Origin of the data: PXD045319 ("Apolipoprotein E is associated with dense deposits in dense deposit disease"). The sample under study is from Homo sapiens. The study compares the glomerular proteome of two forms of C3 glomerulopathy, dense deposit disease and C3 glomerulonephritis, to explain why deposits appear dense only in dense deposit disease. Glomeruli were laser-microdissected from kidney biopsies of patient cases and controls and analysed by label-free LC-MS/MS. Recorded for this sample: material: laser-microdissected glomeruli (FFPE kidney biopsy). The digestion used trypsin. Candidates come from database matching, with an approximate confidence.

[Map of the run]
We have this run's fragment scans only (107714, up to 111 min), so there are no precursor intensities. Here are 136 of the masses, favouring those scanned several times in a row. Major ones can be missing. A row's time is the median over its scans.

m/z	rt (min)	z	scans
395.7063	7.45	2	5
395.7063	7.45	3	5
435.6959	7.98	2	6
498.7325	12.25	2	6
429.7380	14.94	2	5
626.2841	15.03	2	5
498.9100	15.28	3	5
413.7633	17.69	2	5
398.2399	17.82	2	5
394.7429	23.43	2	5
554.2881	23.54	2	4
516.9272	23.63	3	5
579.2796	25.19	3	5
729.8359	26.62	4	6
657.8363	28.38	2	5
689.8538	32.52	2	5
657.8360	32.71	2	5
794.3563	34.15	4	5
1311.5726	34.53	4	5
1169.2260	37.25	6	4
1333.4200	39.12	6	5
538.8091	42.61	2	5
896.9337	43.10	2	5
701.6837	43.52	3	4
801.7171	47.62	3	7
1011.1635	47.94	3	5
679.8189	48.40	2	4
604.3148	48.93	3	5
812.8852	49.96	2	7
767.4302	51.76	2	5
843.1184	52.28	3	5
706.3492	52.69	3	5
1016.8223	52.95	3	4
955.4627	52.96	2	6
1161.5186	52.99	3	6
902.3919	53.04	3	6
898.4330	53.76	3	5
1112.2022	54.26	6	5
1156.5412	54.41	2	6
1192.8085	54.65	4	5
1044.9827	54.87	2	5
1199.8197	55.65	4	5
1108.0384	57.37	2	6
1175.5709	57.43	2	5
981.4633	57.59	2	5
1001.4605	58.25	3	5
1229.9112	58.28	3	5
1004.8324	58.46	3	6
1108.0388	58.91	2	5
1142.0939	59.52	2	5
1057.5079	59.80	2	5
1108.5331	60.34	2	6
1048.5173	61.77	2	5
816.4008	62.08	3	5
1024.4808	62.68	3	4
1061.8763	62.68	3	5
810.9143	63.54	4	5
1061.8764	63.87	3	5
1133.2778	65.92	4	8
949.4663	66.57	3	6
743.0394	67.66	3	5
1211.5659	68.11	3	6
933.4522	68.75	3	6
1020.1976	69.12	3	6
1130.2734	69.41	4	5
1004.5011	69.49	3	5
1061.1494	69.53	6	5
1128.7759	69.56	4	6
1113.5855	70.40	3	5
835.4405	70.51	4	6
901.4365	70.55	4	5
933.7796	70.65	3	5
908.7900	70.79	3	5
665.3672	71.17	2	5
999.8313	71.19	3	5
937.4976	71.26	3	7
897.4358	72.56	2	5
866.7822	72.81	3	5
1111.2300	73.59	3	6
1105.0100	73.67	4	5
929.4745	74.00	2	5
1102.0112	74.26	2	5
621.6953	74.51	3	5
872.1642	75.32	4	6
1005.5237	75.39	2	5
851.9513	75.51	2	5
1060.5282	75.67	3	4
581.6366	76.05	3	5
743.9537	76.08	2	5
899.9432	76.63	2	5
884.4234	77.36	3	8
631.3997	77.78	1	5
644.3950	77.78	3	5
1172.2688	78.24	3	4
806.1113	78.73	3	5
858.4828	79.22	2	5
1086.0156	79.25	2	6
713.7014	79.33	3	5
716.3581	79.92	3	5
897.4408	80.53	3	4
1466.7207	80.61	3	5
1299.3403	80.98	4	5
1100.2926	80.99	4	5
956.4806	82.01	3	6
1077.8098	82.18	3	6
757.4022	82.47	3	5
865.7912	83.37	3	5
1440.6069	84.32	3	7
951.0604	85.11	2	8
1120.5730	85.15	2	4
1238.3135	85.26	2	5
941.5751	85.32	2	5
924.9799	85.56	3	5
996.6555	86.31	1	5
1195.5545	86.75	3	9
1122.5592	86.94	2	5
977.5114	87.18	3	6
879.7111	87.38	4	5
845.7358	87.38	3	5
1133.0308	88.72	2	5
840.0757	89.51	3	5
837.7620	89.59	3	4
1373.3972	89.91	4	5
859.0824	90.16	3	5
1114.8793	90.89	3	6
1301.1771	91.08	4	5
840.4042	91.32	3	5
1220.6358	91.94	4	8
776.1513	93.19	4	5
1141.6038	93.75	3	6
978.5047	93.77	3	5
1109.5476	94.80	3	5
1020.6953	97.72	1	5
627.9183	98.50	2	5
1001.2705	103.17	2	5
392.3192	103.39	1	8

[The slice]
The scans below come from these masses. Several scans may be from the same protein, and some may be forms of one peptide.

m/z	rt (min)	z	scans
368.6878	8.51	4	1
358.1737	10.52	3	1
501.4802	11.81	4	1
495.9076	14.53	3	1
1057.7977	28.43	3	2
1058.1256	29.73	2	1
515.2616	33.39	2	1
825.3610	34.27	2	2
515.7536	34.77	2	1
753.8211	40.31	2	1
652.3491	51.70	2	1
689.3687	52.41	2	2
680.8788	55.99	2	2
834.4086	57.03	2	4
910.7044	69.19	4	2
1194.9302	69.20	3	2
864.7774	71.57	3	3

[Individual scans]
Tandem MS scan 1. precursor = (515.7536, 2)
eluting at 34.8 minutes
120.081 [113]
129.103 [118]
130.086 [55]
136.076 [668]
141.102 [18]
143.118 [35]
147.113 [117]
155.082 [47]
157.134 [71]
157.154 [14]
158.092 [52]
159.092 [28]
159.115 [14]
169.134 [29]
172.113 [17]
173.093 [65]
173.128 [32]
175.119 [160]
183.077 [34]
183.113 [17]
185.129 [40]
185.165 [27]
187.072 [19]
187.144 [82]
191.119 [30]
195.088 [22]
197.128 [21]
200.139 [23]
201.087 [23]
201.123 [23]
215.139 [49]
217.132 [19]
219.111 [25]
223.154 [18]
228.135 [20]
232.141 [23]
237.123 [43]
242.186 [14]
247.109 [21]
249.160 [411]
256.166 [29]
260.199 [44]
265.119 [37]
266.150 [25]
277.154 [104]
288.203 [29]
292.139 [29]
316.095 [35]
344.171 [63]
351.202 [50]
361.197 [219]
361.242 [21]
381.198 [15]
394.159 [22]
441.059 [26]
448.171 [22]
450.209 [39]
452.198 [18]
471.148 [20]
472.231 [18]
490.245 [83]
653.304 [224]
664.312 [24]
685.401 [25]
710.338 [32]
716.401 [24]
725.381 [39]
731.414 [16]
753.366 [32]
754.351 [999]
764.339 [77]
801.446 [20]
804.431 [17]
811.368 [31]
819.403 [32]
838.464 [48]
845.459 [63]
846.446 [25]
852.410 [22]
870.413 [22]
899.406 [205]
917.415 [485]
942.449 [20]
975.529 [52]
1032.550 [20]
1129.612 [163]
Likeliest peptide: IYTYQ(+0.98)WR
Probability correct: 99%
Fragment assignments:
136.076	Imm-Y
158.092	y1-NH3
159.092	Imm-W
175.119	y1
237.123	int YT-CO
247.109	int YT-H2O
249.160	a2
265.119	int YT
277.154	b2
344.171	y2-NH3
361.197	y2
394.159	int TYQ(+0.98)
450.209	y6-H2O++
472.231	y3-H2O
490.245	y3
653.304	y4
754.351	y5
899.406	y6-H2O
917.415	y6

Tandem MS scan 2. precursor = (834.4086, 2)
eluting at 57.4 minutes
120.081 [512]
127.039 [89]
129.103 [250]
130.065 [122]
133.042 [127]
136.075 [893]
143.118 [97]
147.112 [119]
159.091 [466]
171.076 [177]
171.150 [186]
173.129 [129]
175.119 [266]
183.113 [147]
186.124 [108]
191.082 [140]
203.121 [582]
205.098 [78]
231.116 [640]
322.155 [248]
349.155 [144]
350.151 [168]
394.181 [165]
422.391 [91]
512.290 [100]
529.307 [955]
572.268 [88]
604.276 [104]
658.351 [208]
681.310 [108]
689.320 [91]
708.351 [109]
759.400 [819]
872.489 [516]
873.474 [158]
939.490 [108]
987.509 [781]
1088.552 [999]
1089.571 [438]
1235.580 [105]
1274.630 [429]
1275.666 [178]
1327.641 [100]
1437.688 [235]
Likeliest peptide: MVYWTDITEPSIGR
Probability correct: 99%
Fragment assignments:
136.075	Imm-Y
159.091	Imm-W
175.119	y1
203.121	a2
231.116	b2
322.155	int YW-CO
350.151	int YW
394.181	b3
512.290	y5-NH3
529.307	y5
658.351	y6
681.310	b5
759.400	y7
872.489	y8
987.509	y9
1088.552	y10
1274.630	y11
1437.688	y12

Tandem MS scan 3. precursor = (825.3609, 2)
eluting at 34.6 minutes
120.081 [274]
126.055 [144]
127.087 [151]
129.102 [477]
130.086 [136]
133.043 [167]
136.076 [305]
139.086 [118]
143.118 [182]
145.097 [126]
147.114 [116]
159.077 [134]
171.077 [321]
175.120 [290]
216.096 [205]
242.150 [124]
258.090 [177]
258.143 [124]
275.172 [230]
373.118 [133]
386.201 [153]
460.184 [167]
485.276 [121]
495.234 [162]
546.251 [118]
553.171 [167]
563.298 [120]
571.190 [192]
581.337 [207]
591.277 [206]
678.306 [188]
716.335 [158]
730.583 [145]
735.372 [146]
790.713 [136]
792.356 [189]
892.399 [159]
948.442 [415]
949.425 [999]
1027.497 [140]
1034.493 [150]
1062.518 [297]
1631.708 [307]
Likeliest peptide: C(+57.02)PDN(+0.98)TLGVDC(+57.02)IEQK
Probability correct: 30%
Not ruled out: C(+57.02)PDNTLGVDC(+57.02)IEQ(+0.98)K - 10%; something unlisted - 60%
Localization is not certain.
Fragment assignments (first sequence):
129.102	y1-H2O
130.086	y1-NH3
133.043	a1
147.114	y1
258.090	b2
258.143	y2-NH3
275.172	y2
373.118	b3
386.201	y3-H2O
571.190	b5-H2O
792.356	y6
948.442	y8

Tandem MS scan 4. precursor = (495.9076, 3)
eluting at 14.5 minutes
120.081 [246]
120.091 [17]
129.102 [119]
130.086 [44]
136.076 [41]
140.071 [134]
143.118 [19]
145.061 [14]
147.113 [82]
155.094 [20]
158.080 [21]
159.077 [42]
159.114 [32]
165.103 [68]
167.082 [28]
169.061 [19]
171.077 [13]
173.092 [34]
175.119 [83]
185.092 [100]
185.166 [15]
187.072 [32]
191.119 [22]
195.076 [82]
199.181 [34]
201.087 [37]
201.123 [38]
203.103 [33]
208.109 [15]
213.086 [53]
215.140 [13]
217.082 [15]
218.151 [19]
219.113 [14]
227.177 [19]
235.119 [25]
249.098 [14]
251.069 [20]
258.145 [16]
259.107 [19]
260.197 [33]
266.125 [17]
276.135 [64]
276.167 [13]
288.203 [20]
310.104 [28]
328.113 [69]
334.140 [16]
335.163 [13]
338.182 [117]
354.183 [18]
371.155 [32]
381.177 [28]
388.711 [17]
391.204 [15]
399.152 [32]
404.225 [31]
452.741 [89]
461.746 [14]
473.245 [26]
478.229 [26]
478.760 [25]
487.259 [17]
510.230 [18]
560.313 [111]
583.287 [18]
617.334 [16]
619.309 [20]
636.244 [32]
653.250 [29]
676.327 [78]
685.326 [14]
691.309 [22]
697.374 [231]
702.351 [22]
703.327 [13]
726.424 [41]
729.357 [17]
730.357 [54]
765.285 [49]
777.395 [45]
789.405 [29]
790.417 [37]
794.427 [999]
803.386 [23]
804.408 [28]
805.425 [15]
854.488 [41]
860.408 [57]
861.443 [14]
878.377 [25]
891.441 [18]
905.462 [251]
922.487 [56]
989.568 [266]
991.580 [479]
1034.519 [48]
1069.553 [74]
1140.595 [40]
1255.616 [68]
Likeliest peptide: ETDAFQPHK(+27.99)QTR
Probability correct: 90%
Fragment assignments:
120.081	Imm-F
159.077	int DA-CO
175.119	y1
187.072	int DA
191.119	int AF-CO
203.103	a2
213.086	b2-H2O
217.082	int TD
219.113	int AF
235.119	int PH
276.135	int FQ
276.167	y2
328.113	b3-H2O
334.140	int DAF
388.711	y6-H2O++
399.152	b4-H2O
404.225	y3
452.741	y7-H2O++
461.746	y7++
560.313	y4
619.309	y10-H2O++
697.374	y5
777.395	y6-NH3
794.427	y6
905.462	y7-NH3
922.487	y7
1069.553	y8
1140.595	y9
1255.616	y10

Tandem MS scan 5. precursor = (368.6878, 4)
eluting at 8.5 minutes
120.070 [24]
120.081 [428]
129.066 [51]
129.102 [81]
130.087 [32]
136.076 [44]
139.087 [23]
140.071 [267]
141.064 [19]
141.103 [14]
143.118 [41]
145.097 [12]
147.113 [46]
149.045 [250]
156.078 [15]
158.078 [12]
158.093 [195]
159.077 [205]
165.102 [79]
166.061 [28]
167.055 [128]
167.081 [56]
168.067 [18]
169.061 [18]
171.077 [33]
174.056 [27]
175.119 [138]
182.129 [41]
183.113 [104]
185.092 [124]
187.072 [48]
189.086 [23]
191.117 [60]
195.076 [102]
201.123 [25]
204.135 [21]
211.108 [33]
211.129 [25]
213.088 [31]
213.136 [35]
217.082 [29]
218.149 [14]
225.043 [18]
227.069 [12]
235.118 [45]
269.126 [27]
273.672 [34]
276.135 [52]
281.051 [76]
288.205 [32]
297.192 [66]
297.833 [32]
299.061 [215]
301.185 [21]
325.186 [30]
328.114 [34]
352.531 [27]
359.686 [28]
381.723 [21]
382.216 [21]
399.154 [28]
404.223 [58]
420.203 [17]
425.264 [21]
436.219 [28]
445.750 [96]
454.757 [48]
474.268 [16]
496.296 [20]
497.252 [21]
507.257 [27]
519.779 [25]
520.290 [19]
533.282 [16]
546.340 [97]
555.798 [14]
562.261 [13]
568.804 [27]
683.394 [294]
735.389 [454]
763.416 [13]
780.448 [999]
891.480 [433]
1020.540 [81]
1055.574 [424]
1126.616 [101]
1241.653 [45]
Relative to scan 4, this peptide measures about 13.98 Da lighter. Recurring here: scan 4's y1 and y3. Shifted by that mass, divided by the ion's charge: that scan's y4 to 546.340, y5 to 683.394, y6 to 780.448, y7++ to 454.757, y8 to 1055.574.
Likeliest peptide: ETDAFQPHK(+14.02)QTR
Probability correct: 90%
Fragment assignments:
120.081	Imm-F
158.093	y1-NH3
159.077	int DA-CO
175.119	y1
187.072	int DA
189.086	int TD-CO
213.088	b2-H2O
217.082	int TD
235.118	int PH
273.672	y4++
276.135	int FQ
328.114	b3-H2O
352.531	y8+++
381.723	y6-H2O++
382.216	y6-NH3++
399.154	b4-H2O
404.223	y3
445.750	y7-H2O++
454.757	y7++
519.779	y8-NH3++
546.340	y4
683.394	y5
763.416	y6-NH3
780.448	y6
891.480	y7-NH3
1055.574	y8
1126.616	y9
1241.653	y10

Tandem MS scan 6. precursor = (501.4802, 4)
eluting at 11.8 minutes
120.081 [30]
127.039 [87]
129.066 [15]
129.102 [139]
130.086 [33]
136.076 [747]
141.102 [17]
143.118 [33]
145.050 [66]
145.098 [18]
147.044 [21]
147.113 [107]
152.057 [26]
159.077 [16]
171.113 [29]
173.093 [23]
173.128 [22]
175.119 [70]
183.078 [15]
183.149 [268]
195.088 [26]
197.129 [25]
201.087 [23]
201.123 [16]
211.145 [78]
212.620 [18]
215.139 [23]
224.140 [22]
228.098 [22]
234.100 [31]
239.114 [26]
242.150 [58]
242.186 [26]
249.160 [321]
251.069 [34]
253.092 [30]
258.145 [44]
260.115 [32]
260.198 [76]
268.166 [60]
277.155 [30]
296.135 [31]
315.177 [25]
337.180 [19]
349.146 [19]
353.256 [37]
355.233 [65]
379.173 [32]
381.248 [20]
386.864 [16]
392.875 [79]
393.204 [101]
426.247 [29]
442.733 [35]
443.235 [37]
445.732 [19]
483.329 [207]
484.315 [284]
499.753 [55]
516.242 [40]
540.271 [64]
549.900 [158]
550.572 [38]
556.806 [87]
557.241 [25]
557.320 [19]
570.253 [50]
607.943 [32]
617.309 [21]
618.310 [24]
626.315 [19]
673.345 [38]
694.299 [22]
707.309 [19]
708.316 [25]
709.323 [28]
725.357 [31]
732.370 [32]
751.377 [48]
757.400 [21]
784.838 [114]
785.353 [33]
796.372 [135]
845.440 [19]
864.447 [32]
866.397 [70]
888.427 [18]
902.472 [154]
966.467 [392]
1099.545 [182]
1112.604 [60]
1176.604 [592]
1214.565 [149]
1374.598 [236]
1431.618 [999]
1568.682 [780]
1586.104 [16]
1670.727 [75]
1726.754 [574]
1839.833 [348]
Likeliest peptide: YIGTHGC(+57.02)DTNAAC(+57.02)RPGPR
Probability correct: 99%
Fragment assignments:
136.076	Imm-Y
143.118	int IG-CO
159.077	int GT
171.113	int IG
175.119	y1
195.088	int HG
239.114	int TH
249.160	a2
277.155	b2
296.135	int GTH
426.247	y4
442.733	y8++
443.235	y8++ isotope
499.753	y9++
557.241	y15+++
707.309	y13-H2O++
725.357	y6-NH3
784.838	y14++
1099.545	y10
1214.565	y11
1374.598	y12
1431.618	y13
1568.682	y14
1726.754	y16
1839.833	y17

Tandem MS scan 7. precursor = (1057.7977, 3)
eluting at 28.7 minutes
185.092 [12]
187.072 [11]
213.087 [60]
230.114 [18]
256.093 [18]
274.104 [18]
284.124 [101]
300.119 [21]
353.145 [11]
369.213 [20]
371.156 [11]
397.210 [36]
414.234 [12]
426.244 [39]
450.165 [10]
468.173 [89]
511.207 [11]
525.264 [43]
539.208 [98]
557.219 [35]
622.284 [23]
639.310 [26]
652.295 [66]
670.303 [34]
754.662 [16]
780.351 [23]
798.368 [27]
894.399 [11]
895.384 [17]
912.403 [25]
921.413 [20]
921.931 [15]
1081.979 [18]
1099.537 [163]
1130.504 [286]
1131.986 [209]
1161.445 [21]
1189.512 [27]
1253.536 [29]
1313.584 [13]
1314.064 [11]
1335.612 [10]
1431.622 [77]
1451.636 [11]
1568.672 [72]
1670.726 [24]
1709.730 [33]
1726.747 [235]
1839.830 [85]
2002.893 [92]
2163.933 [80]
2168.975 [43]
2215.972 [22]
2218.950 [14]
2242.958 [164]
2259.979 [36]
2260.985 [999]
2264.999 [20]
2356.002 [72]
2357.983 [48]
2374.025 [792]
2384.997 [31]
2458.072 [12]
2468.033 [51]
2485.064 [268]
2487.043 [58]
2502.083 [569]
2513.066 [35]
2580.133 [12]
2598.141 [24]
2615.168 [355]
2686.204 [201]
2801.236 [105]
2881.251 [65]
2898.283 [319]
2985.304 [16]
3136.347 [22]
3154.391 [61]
Relative to scan 6, the neutral mass is about 1168.48 Da heavier. The peaks in common include scan 6's y4, y10, y13, y14, y16 and y17.
Likeliest peptide: EGSPDALQNPC(+57.02)YIGTHGC(+57.02)DTNAAC(+57.02)RPGPR
Probability correct: 99%
Fragment assignments:
185.092	int SP
187.072	b2
213.087	int PD
256.093	b3-H2O
274.104	b3
284.124	int PDA
300.119	int SPD
353.145	b4-H2O
371.156	b4
397.210	int PDAL
426.244	y4
468.173	b5-H2O
525.264	int PDALQ
539.208	b6-H2O
557.219	b6
639.310	int PDALQN
652.295	b7-H2O
670.303	b7
780.351	b8-H2O
798.368	b8
894.399	b9-H2O
895.384	b9-NH3
912.403	b9
1081.979	y19++
1099.537	y10
1130.504	y20++
1431.622	y13
1568.672	y14
1709.730	y16-NH3
1726.747	y16
1839.830	y17
2002.893	y18
2242.958	y20-NH3
2259.979	y20
2356.002	y21-H2O
2374.025	y21
2485.064	y22-NH3
2502.083	y22
2598.141	y23-NH3
2615.168	y23
2686.204	y24
2801.236	y25
2881.251	y26-NH3
2898.283	y26
2985.304	y27

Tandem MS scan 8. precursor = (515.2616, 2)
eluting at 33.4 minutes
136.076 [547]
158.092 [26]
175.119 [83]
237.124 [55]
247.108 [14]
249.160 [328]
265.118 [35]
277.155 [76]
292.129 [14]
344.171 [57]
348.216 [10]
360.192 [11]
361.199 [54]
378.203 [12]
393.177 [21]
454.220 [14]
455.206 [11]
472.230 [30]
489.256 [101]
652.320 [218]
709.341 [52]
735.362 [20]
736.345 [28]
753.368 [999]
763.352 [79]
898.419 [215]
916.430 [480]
Against scan 1, this peptide measures about 0.98 Da lighter. The peaks in common include that scan's b2, y1 and y2. Shifted by that mass: that scan's y3 to 489.256, y4 to 652.320, y5 to 753.368, y6 to 916.430.
Likeliest peptide: IYTYQWR
Probability correct: 99%
Fragment assignments:
136.076	Imm-Y
158.092	y1-NH3
175.119	y1
237.124	int YT-CO
247.108	int YT-H2O
249.160	a2
265.118	int YT
277.155	b2
292.129	int YQ
344.171	y2-NH3
360.192	b3-H2O
361.199	y2
378.203	b3
393.177	int TYQ
472.230	y3-NH3
489.256	y3
652.320	y4
735.362	y5-H2O
736.345	y5-NH3
753.368	y5
898.419	y6-H2O
916.430	y6

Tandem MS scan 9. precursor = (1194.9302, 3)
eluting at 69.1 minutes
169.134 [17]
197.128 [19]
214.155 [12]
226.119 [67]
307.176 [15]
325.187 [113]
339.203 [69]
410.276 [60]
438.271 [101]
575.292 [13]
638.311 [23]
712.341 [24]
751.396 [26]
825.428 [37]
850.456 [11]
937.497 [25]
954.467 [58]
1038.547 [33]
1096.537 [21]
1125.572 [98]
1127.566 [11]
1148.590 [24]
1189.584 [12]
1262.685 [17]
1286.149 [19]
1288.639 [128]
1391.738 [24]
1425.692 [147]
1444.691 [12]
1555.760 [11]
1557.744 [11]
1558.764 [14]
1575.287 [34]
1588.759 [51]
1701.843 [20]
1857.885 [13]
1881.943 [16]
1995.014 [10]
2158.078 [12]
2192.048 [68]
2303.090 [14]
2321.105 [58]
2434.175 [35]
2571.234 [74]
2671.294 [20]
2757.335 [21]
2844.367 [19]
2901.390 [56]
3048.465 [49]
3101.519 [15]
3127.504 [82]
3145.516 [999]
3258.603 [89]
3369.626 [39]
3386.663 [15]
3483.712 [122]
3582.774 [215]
Likeliest peptide: VPQIPFGSSVHIEPYTELYHYSTSVITSSSTR
Probability correct: 99%
Fragment assignments:
169.134	a2
197.128	b2
226.119	int PQ
307.176	b3-H2O
325.187	b3
339.203	int PQI
410.276	a4
438.271	b4
638.311	y6
751.396	y7
850.456	y8
937.497	y9
1038.547	y10
1096.537	y19++
1125.572	y11
1262.685	b12
1288.639	y12
1391.738	b13
1425.692	y13
1558.764	b28-NH3++
1588.759	y14
1701.843	y15
1881.943	b17
1995.014	b18
2158.078	b19
2192.048	y19
2303.090	y20-H2O
2321.105	y20
2434.175	y21
2571.234	y22
2757.335	y24
2844.367	y25
2901.390	y26
3048.465	y27
3127.504	y28-H2O
3145.516	y28
3258.603	y29
3369.626	y30-NH3
3386.663	y30
3483.712	y31
3582.774	parent

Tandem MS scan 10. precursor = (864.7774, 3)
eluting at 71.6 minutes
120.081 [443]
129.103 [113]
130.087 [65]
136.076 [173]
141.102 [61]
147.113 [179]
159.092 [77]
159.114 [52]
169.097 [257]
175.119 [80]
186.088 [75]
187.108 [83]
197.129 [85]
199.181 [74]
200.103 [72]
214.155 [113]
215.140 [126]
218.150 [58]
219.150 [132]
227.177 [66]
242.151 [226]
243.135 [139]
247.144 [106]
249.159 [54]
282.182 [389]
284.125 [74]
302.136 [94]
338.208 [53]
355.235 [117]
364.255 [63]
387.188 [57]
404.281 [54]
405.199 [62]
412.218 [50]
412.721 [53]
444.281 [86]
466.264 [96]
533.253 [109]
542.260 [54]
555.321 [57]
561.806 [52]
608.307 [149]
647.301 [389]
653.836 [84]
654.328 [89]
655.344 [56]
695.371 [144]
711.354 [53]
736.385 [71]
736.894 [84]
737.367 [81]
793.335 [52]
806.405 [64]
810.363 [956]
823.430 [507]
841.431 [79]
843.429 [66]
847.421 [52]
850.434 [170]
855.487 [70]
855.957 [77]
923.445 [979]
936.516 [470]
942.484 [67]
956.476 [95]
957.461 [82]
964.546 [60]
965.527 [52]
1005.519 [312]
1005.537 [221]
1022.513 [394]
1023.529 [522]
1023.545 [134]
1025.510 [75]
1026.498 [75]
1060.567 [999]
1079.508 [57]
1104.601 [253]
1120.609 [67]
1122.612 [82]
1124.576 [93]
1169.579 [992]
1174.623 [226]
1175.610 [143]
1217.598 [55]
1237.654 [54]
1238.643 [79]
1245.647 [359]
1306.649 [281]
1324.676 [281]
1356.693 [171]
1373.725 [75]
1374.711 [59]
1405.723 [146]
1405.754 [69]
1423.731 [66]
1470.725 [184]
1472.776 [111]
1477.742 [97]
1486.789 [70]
Likeliest peptide: PALPSTQQLSVDSVFVLYNQEEK
Probability correct: 99%
Fragment assignments:
120.081	Imm-F
129.103	y1-H2O
130.087	y1-NH3
136.076	Imm-Y
141.102	a2
147.113	y1
159.114	int SV-CO
169.097	b2
187.108	int SV
214.155	int QL-CO
219.150	int VF-CO
242.151	int QL
247.144	int VF
282.182	b3
284.125	int SVD-H2O
302.136	int SVD
387.188	y3-H2O
405.199	y3
466.264	b5
533.253	y4
542.260	int PSTQQ
647.301	y5
655.344	int PSTQQL
695.371	b7
793.335	y6-NH3
806.405	b8-NH3
810.363	y6
823.430	b8
923.445	y7
936.516	b9
1005.537	b10-H2O
1022.513	y8
1023.545	b10
1104.601	b11-H2O
1122.612	b11
1169.579	y9
1237.654	b12
1306.649	b13-H2O
1324.676	b13
1405.723	b14-H2O
1423.731	b14
1470.725	y12

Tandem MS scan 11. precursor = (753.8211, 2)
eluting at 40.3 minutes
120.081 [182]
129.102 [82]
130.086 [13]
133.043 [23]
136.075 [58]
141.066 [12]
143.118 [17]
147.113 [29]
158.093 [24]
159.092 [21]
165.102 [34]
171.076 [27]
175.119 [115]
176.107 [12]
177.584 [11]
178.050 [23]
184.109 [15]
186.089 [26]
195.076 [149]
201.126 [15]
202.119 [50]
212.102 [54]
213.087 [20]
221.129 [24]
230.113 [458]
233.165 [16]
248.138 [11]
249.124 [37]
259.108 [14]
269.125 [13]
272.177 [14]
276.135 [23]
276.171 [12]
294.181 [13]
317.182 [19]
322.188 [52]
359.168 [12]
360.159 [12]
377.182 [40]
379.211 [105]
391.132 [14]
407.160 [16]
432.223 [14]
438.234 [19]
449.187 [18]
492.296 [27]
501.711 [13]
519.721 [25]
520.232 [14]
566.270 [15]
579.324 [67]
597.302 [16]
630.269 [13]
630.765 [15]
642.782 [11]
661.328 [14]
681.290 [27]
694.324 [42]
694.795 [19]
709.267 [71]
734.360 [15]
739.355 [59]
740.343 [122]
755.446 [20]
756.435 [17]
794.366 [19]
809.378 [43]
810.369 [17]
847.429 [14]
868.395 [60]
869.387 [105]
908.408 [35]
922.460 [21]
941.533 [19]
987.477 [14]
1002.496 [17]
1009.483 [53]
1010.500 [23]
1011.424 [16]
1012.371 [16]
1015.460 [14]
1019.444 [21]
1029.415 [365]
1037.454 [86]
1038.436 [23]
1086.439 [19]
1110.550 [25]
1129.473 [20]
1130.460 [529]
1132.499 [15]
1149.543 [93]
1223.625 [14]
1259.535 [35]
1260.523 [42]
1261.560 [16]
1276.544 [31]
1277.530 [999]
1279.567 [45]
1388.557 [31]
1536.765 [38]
Likeliest peptide: no reliable match

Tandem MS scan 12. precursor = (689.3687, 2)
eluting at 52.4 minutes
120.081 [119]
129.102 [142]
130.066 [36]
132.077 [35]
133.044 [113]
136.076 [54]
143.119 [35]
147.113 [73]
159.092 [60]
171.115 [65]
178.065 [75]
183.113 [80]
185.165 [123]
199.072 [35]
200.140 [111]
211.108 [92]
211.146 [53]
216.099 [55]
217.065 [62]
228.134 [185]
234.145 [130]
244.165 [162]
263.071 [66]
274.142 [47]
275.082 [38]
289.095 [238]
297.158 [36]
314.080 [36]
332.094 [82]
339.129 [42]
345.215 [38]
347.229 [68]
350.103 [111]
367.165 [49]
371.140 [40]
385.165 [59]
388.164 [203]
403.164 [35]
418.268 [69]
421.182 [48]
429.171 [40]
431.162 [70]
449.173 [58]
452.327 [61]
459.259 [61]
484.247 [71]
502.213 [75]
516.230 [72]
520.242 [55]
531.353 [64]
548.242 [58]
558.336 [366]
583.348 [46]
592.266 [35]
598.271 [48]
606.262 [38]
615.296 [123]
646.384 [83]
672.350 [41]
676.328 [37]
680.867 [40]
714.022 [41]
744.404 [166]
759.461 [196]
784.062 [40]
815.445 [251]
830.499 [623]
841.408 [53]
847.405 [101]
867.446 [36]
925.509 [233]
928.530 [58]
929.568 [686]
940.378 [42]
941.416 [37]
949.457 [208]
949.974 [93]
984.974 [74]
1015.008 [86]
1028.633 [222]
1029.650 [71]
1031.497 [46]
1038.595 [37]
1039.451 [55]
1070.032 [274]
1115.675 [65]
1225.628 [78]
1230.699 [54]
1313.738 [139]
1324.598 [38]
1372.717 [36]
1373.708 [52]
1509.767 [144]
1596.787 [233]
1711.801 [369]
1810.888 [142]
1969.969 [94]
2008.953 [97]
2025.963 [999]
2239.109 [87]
Likeliest peptide: M(+15.99)N(+0.98)SVVALDLAISK
Probability correct: 99%
Fragment assignments:
129.102	y1-H2O
147.113	y1
199.072	b2-CH4SO
234.145	y2
263.071	b2
332.094	b3-H2O
347.229	y3
350.103	b3
418.268	y4
431.162	b4-H2O
449.173	b4
520.242	a5
531.353	y5
548.242	b5
558.336	y11++
646.384	y6
680.867	parent-NH3++
759.461	y7
830.499	y8
929.568	y9
1028.633	y10
1031.497	b10
1115.675	y11
1230.699	y12

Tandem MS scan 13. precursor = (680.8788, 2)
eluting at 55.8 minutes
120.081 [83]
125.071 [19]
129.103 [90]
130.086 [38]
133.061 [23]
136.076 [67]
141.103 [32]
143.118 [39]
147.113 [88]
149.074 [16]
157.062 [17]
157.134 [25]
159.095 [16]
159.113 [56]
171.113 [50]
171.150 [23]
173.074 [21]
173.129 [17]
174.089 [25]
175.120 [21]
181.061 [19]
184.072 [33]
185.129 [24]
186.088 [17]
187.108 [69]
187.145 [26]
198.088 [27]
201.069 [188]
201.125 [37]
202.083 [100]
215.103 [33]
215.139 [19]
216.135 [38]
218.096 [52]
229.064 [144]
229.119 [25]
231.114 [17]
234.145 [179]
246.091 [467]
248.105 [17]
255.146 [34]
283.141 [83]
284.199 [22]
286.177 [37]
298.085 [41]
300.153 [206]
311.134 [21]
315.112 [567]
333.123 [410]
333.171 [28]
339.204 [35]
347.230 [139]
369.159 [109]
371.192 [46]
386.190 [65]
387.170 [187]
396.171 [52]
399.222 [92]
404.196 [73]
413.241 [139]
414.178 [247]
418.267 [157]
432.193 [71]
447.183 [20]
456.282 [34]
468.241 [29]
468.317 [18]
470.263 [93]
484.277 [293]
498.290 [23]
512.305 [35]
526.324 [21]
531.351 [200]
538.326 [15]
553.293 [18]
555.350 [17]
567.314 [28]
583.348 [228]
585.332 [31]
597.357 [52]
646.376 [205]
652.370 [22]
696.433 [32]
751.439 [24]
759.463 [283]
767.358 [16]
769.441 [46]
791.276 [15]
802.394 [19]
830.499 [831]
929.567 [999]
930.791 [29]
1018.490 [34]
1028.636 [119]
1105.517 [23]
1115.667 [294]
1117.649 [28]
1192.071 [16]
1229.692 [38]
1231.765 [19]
Relative to scan 12, this peptide measures about 16.98 Da lighter. The peaks in common include scan 12's y4, y5, y6, y7, y8, y9, y10 and y11. Shifted by that mass: scan 12's b2 to 246.091, b3 to 333.123, b4 to 432.193.
Likeliest peptide: MNSVVALDLAISK
Probability correct: 99%
Fragment assignments:
129.103	y1-H2O
130.086	y1-NH3
143.118	int VA-CO
147.113	y1
157.134	int AL-CO
159.113	int SV-CO
171.113	int VA
173.129	int IS-CO
174.089	int NS-CO
184.072	int NS-H2O
185.129	int AL
187.108	int SV
201.125	int IS
202.083	int NS
216.135	y2-H2O
218.096	a2
229.064	b2-NH3
229.119	int LD
234.145	y2
246.091	b2
284.199	int VAL
286.177	int SVV
300.153	int ALD
315.112	b3-H2O
333.123	b3
347.230	y3
399.222	int VALD
404.196	a4
413.241	int ALDL
414.178	b4-H2O
418.267	y4
432.193	b4
456.282	y9-H2O++
531.351	y5
646.376	y6
759.463	y7
830.499	y8
929.567	y9
1028.636	y10
1115.667	y11

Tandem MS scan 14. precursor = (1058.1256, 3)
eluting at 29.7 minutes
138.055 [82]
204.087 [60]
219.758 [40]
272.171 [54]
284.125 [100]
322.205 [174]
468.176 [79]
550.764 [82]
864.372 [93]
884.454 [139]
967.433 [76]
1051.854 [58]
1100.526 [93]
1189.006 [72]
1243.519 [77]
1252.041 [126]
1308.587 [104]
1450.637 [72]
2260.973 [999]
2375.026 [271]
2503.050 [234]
Relative to scan 7, the neutral mass is about 0.98 Da heavier. Moved by the same mass: that scan's y10 to 1100.526, y20 to 2260.973, y21 to 2375.026, y22 to 2503.050.
Likeliest peptide: EGSPDALQNPC(+57.02)YIGTHGC(+57.02)DTN(+0.98)AAC(+57.02)RPGPR
Probability correct: 90%
Fragment assignments:
272.171	y2
284.125	int PDA
468.176	b5-H2O
550.764	y10++
864.372	y16++
884.454	y8
1100.526	y10
1243.519	y22-NH3++
1252.041	y22++
1308.587	y23++
2260.973	y20
2375.026	y21
2503.050	y22

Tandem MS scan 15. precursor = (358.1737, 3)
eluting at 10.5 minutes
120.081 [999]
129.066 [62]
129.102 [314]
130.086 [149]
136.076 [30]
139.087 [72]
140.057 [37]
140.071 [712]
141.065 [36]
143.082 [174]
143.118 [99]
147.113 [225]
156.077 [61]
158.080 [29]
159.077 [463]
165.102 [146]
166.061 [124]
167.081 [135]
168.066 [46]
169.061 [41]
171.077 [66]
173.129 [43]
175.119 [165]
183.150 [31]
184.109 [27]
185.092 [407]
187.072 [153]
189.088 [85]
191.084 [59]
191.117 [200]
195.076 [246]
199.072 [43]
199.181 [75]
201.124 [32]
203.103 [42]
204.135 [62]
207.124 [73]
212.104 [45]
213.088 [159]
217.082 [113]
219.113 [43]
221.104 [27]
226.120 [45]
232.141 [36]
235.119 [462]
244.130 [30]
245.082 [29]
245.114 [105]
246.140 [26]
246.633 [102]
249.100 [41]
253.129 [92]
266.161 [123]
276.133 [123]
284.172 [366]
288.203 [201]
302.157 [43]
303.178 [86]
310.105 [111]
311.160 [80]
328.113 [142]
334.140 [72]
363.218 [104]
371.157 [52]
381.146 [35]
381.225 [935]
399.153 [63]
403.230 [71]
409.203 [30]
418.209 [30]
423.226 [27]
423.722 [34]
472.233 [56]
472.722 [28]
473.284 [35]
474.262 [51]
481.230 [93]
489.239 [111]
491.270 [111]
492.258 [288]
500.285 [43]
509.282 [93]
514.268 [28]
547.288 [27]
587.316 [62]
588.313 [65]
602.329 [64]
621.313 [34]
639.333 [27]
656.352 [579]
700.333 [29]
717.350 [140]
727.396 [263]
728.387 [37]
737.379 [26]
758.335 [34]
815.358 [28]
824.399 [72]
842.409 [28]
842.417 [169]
Against scan 5, the neutral mass is about 399.22 Da lighter. Shifted by that mass: that scan's y4 to 147.113 (y1 here), y5 to 284.172 (y2 here), y6 to 381.225 (y3 here), y8 to 656.352 (y5 here), y9 to 727.396 (y6 here).
Likeliest peptide: ETDAFQPHK
Probability correct: 99%
Fragment assignments:
120.081	Imm-F
129.102	y1-H2O
130.086	y1-NH3
147.113	y1
191.117	y3++
203.103	a2
213.088	b2-H2O
246.633	y4-NH3++
266.161	y2-H2O
284.172	y2
328.113	b3-H2O
334.140	int DAF
381.225	y3
399.153	b4-H2O
472.233	y8++
491.270	y4-H2O
492.258	y4-NH3
509.282	y4
656.352	y5
727.396	y6
824.399	y7-H2O
842.417	y7

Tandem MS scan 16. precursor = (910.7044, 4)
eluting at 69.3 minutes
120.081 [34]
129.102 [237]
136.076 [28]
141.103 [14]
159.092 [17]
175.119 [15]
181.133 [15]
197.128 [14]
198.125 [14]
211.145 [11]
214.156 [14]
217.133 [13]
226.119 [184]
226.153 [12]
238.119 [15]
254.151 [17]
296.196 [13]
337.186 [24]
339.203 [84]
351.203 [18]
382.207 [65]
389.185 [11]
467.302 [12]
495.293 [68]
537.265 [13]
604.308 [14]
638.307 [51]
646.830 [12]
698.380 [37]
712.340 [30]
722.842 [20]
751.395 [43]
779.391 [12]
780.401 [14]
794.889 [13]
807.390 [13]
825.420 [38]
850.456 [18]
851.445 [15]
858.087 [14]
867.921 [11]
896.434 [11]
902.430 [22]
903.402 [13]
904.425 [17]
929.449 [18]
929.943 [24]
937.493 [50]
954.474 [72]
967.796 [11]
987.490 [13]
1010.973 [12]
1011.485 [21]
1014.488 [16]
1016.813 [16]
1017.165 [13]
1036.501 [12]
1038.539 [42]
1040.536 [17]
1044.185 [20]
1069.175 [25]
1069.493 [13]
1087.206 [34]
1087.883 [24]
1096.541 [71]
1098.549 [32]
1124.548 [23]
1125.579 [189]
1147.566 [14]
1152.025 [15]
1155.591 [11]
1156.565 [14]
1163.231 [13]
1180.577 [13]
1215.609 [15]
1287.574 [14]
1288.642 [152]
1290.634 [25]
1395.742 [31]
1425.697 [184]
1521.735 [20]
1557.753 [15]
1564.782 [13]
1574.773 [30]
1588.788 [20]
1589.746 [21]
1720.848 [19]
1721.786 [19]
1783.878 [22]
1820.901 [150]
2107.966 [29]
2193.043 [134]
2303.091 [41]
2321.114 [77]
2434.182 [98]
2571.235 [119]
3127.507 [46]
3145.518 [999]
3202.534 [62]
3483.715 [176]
Compared with scan 9, this peptide measures about 57.02 Da heavier. The peaks in common include that scan's y13, y14, y19++, y20, y21, y22, y28 and y31. Moved by the same mass: scan 9's b2 to 254.151, b3 to 382.207, b4 to 495.293.
Likeliest peptide: (+57.02)-VPQIPFGSSVHIEPYTELYHYSTSVITSSSTR
Probability correct: 85%
Not ruled out: something unlisted - 15%
Fragment assignments:
120.081	Imm-F
129.102	a1
136.076	Imm-Y
175.119	y1
198.125	int PQ-CO
211.145	int IP
226.119	int PQ
226.153	a2
254.151	b2
339.203	int PQI
382.207	b3
389.185	int PFGS
495.293	b4
537.265	y5
638.307	y6
751.395	y7
794.889	y14++
850.456	y8
937.493	y9
967.796	y26+++
1016.813	y27+++
1038.539	y10
1096.541	y19++
1125.579	y11
1152.025	y20-H2O++
1288.642	y12
1425.697	y13
1588.788	y14
2303.091	y20-H2O
2321.114	y20
2434.182	y21
2571.235	y22
3127.507	y28-H2O
3145.518	y28
3483.715	y31

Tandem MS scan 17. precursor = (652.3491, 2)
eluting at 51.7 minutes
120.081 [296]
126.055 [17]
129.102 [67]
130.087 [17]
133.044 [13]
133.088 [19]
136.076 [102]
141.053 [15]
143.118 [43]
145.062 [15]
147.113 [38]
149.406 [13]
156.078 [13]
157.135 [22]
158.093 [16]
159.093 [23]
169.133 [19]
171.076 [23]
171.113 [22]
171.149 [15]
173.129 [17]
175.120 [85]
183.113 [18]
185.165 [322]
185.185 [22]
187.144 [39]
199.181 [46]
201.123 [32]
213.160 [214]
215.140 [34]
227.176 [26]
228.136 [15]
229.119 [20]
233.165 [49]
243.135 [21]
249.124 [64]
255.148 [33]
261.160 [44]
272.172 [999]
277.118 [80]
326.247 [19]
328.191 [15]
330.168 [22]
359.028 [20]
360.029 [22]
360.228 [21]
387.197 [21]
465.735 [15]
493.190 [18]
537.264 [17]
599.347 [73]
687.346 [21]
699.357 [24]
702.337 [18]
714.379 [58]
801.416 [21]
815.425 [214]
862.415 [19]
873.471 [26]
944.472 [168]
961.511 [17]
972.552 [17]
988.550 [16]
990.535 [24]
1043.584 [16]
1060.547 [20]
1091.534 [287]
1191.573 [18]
Likeliest peptide: VLFETDLVN(+0.98)PR
Probability correct: 99%
Fragment assignments:
120.081	Imm-F
158.093	y1-NH3
175.120	y1
185.165	a2
201.123	int DL-CO
213.160	b2
229.119	int DL
233.165	int LF-CO
249.124	int FE-CO
255.148	y2-NH3
261.160	int LF
272.172	y2
277.118	int FE
330.168	int TDL
360.228	b3
387.197	y3
493.190	int FETD
537.264	y9-H2O++
599.347	y5
687.346	b6-H2O
714.379	y6
815.425	y7
944.472	y8
1091.534	y9

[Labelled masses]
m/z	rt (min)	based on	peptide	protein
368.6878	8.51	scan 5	ETDAFQPHK(+14.02)QTR	NID1
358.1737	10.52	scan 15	ETDAFQPHK	NID1
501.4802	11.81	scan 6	YIGTHGC(+57.02)DTNAAC(+57.02)RPGPR	NID1
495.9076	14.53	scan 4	ETDAFQPHK(+27.99)QTR	NID1
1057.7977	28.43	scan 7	EGSPDALQNPC(+57.02)YIGTHGC(+57.02)DTNAAC(+57.02)RPGPR	NID1
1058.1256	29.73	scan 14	EGSPDALQNPC(+57.02)YIGTHGC(+57.02)DTN(+0.98)AAC(+57.02)RPGPR	NID1
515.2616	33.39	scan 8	IYTYQWR	NID1
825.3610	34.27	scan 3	C(+57.02)PDN(+0.98)TLGVDC(+57.02)IEQK (only a guess)	NID1, if the peptide is right
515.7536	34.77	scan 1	IYTYQ(+0.98)WR	NID1
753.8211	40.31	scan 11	not assigned	-
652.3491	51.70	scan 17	VLFETDLVN(+0.98)PR	NID1
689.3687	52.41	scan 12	M(+15.99)N(+0.98)SVVALDLAISK	NID1
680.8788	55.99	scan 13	MNSVVALDLAISK	NID1
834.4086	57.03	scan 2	MVYWTDITEPSIGR	NID1
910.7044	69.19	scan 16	(+57.02)-VPQIPFGSSVHIEPYTELYHYSTSVITSSSTR	NID1
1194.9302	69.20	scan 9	VPQIPFGSSVHIEPYTELYHYSTSVITSSSTR	NID1
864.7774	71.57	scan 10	PALPSTQQLSVDSVFVLYNQEEK	NID1

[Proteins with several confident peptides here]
- Scans 1, 2, 4, 5, 6, 7, 8, 9, 10, 12, 13, 14, 15, 16 and 17: 10 peptides of Nidogen-1 (NID1, P14543). These scans cover residues 556-587, 604-610, 625-647, 662-690, 991-1004, 1057-1067 and 1170-1194 of its 1247 residues. Scan 3 may belong here too.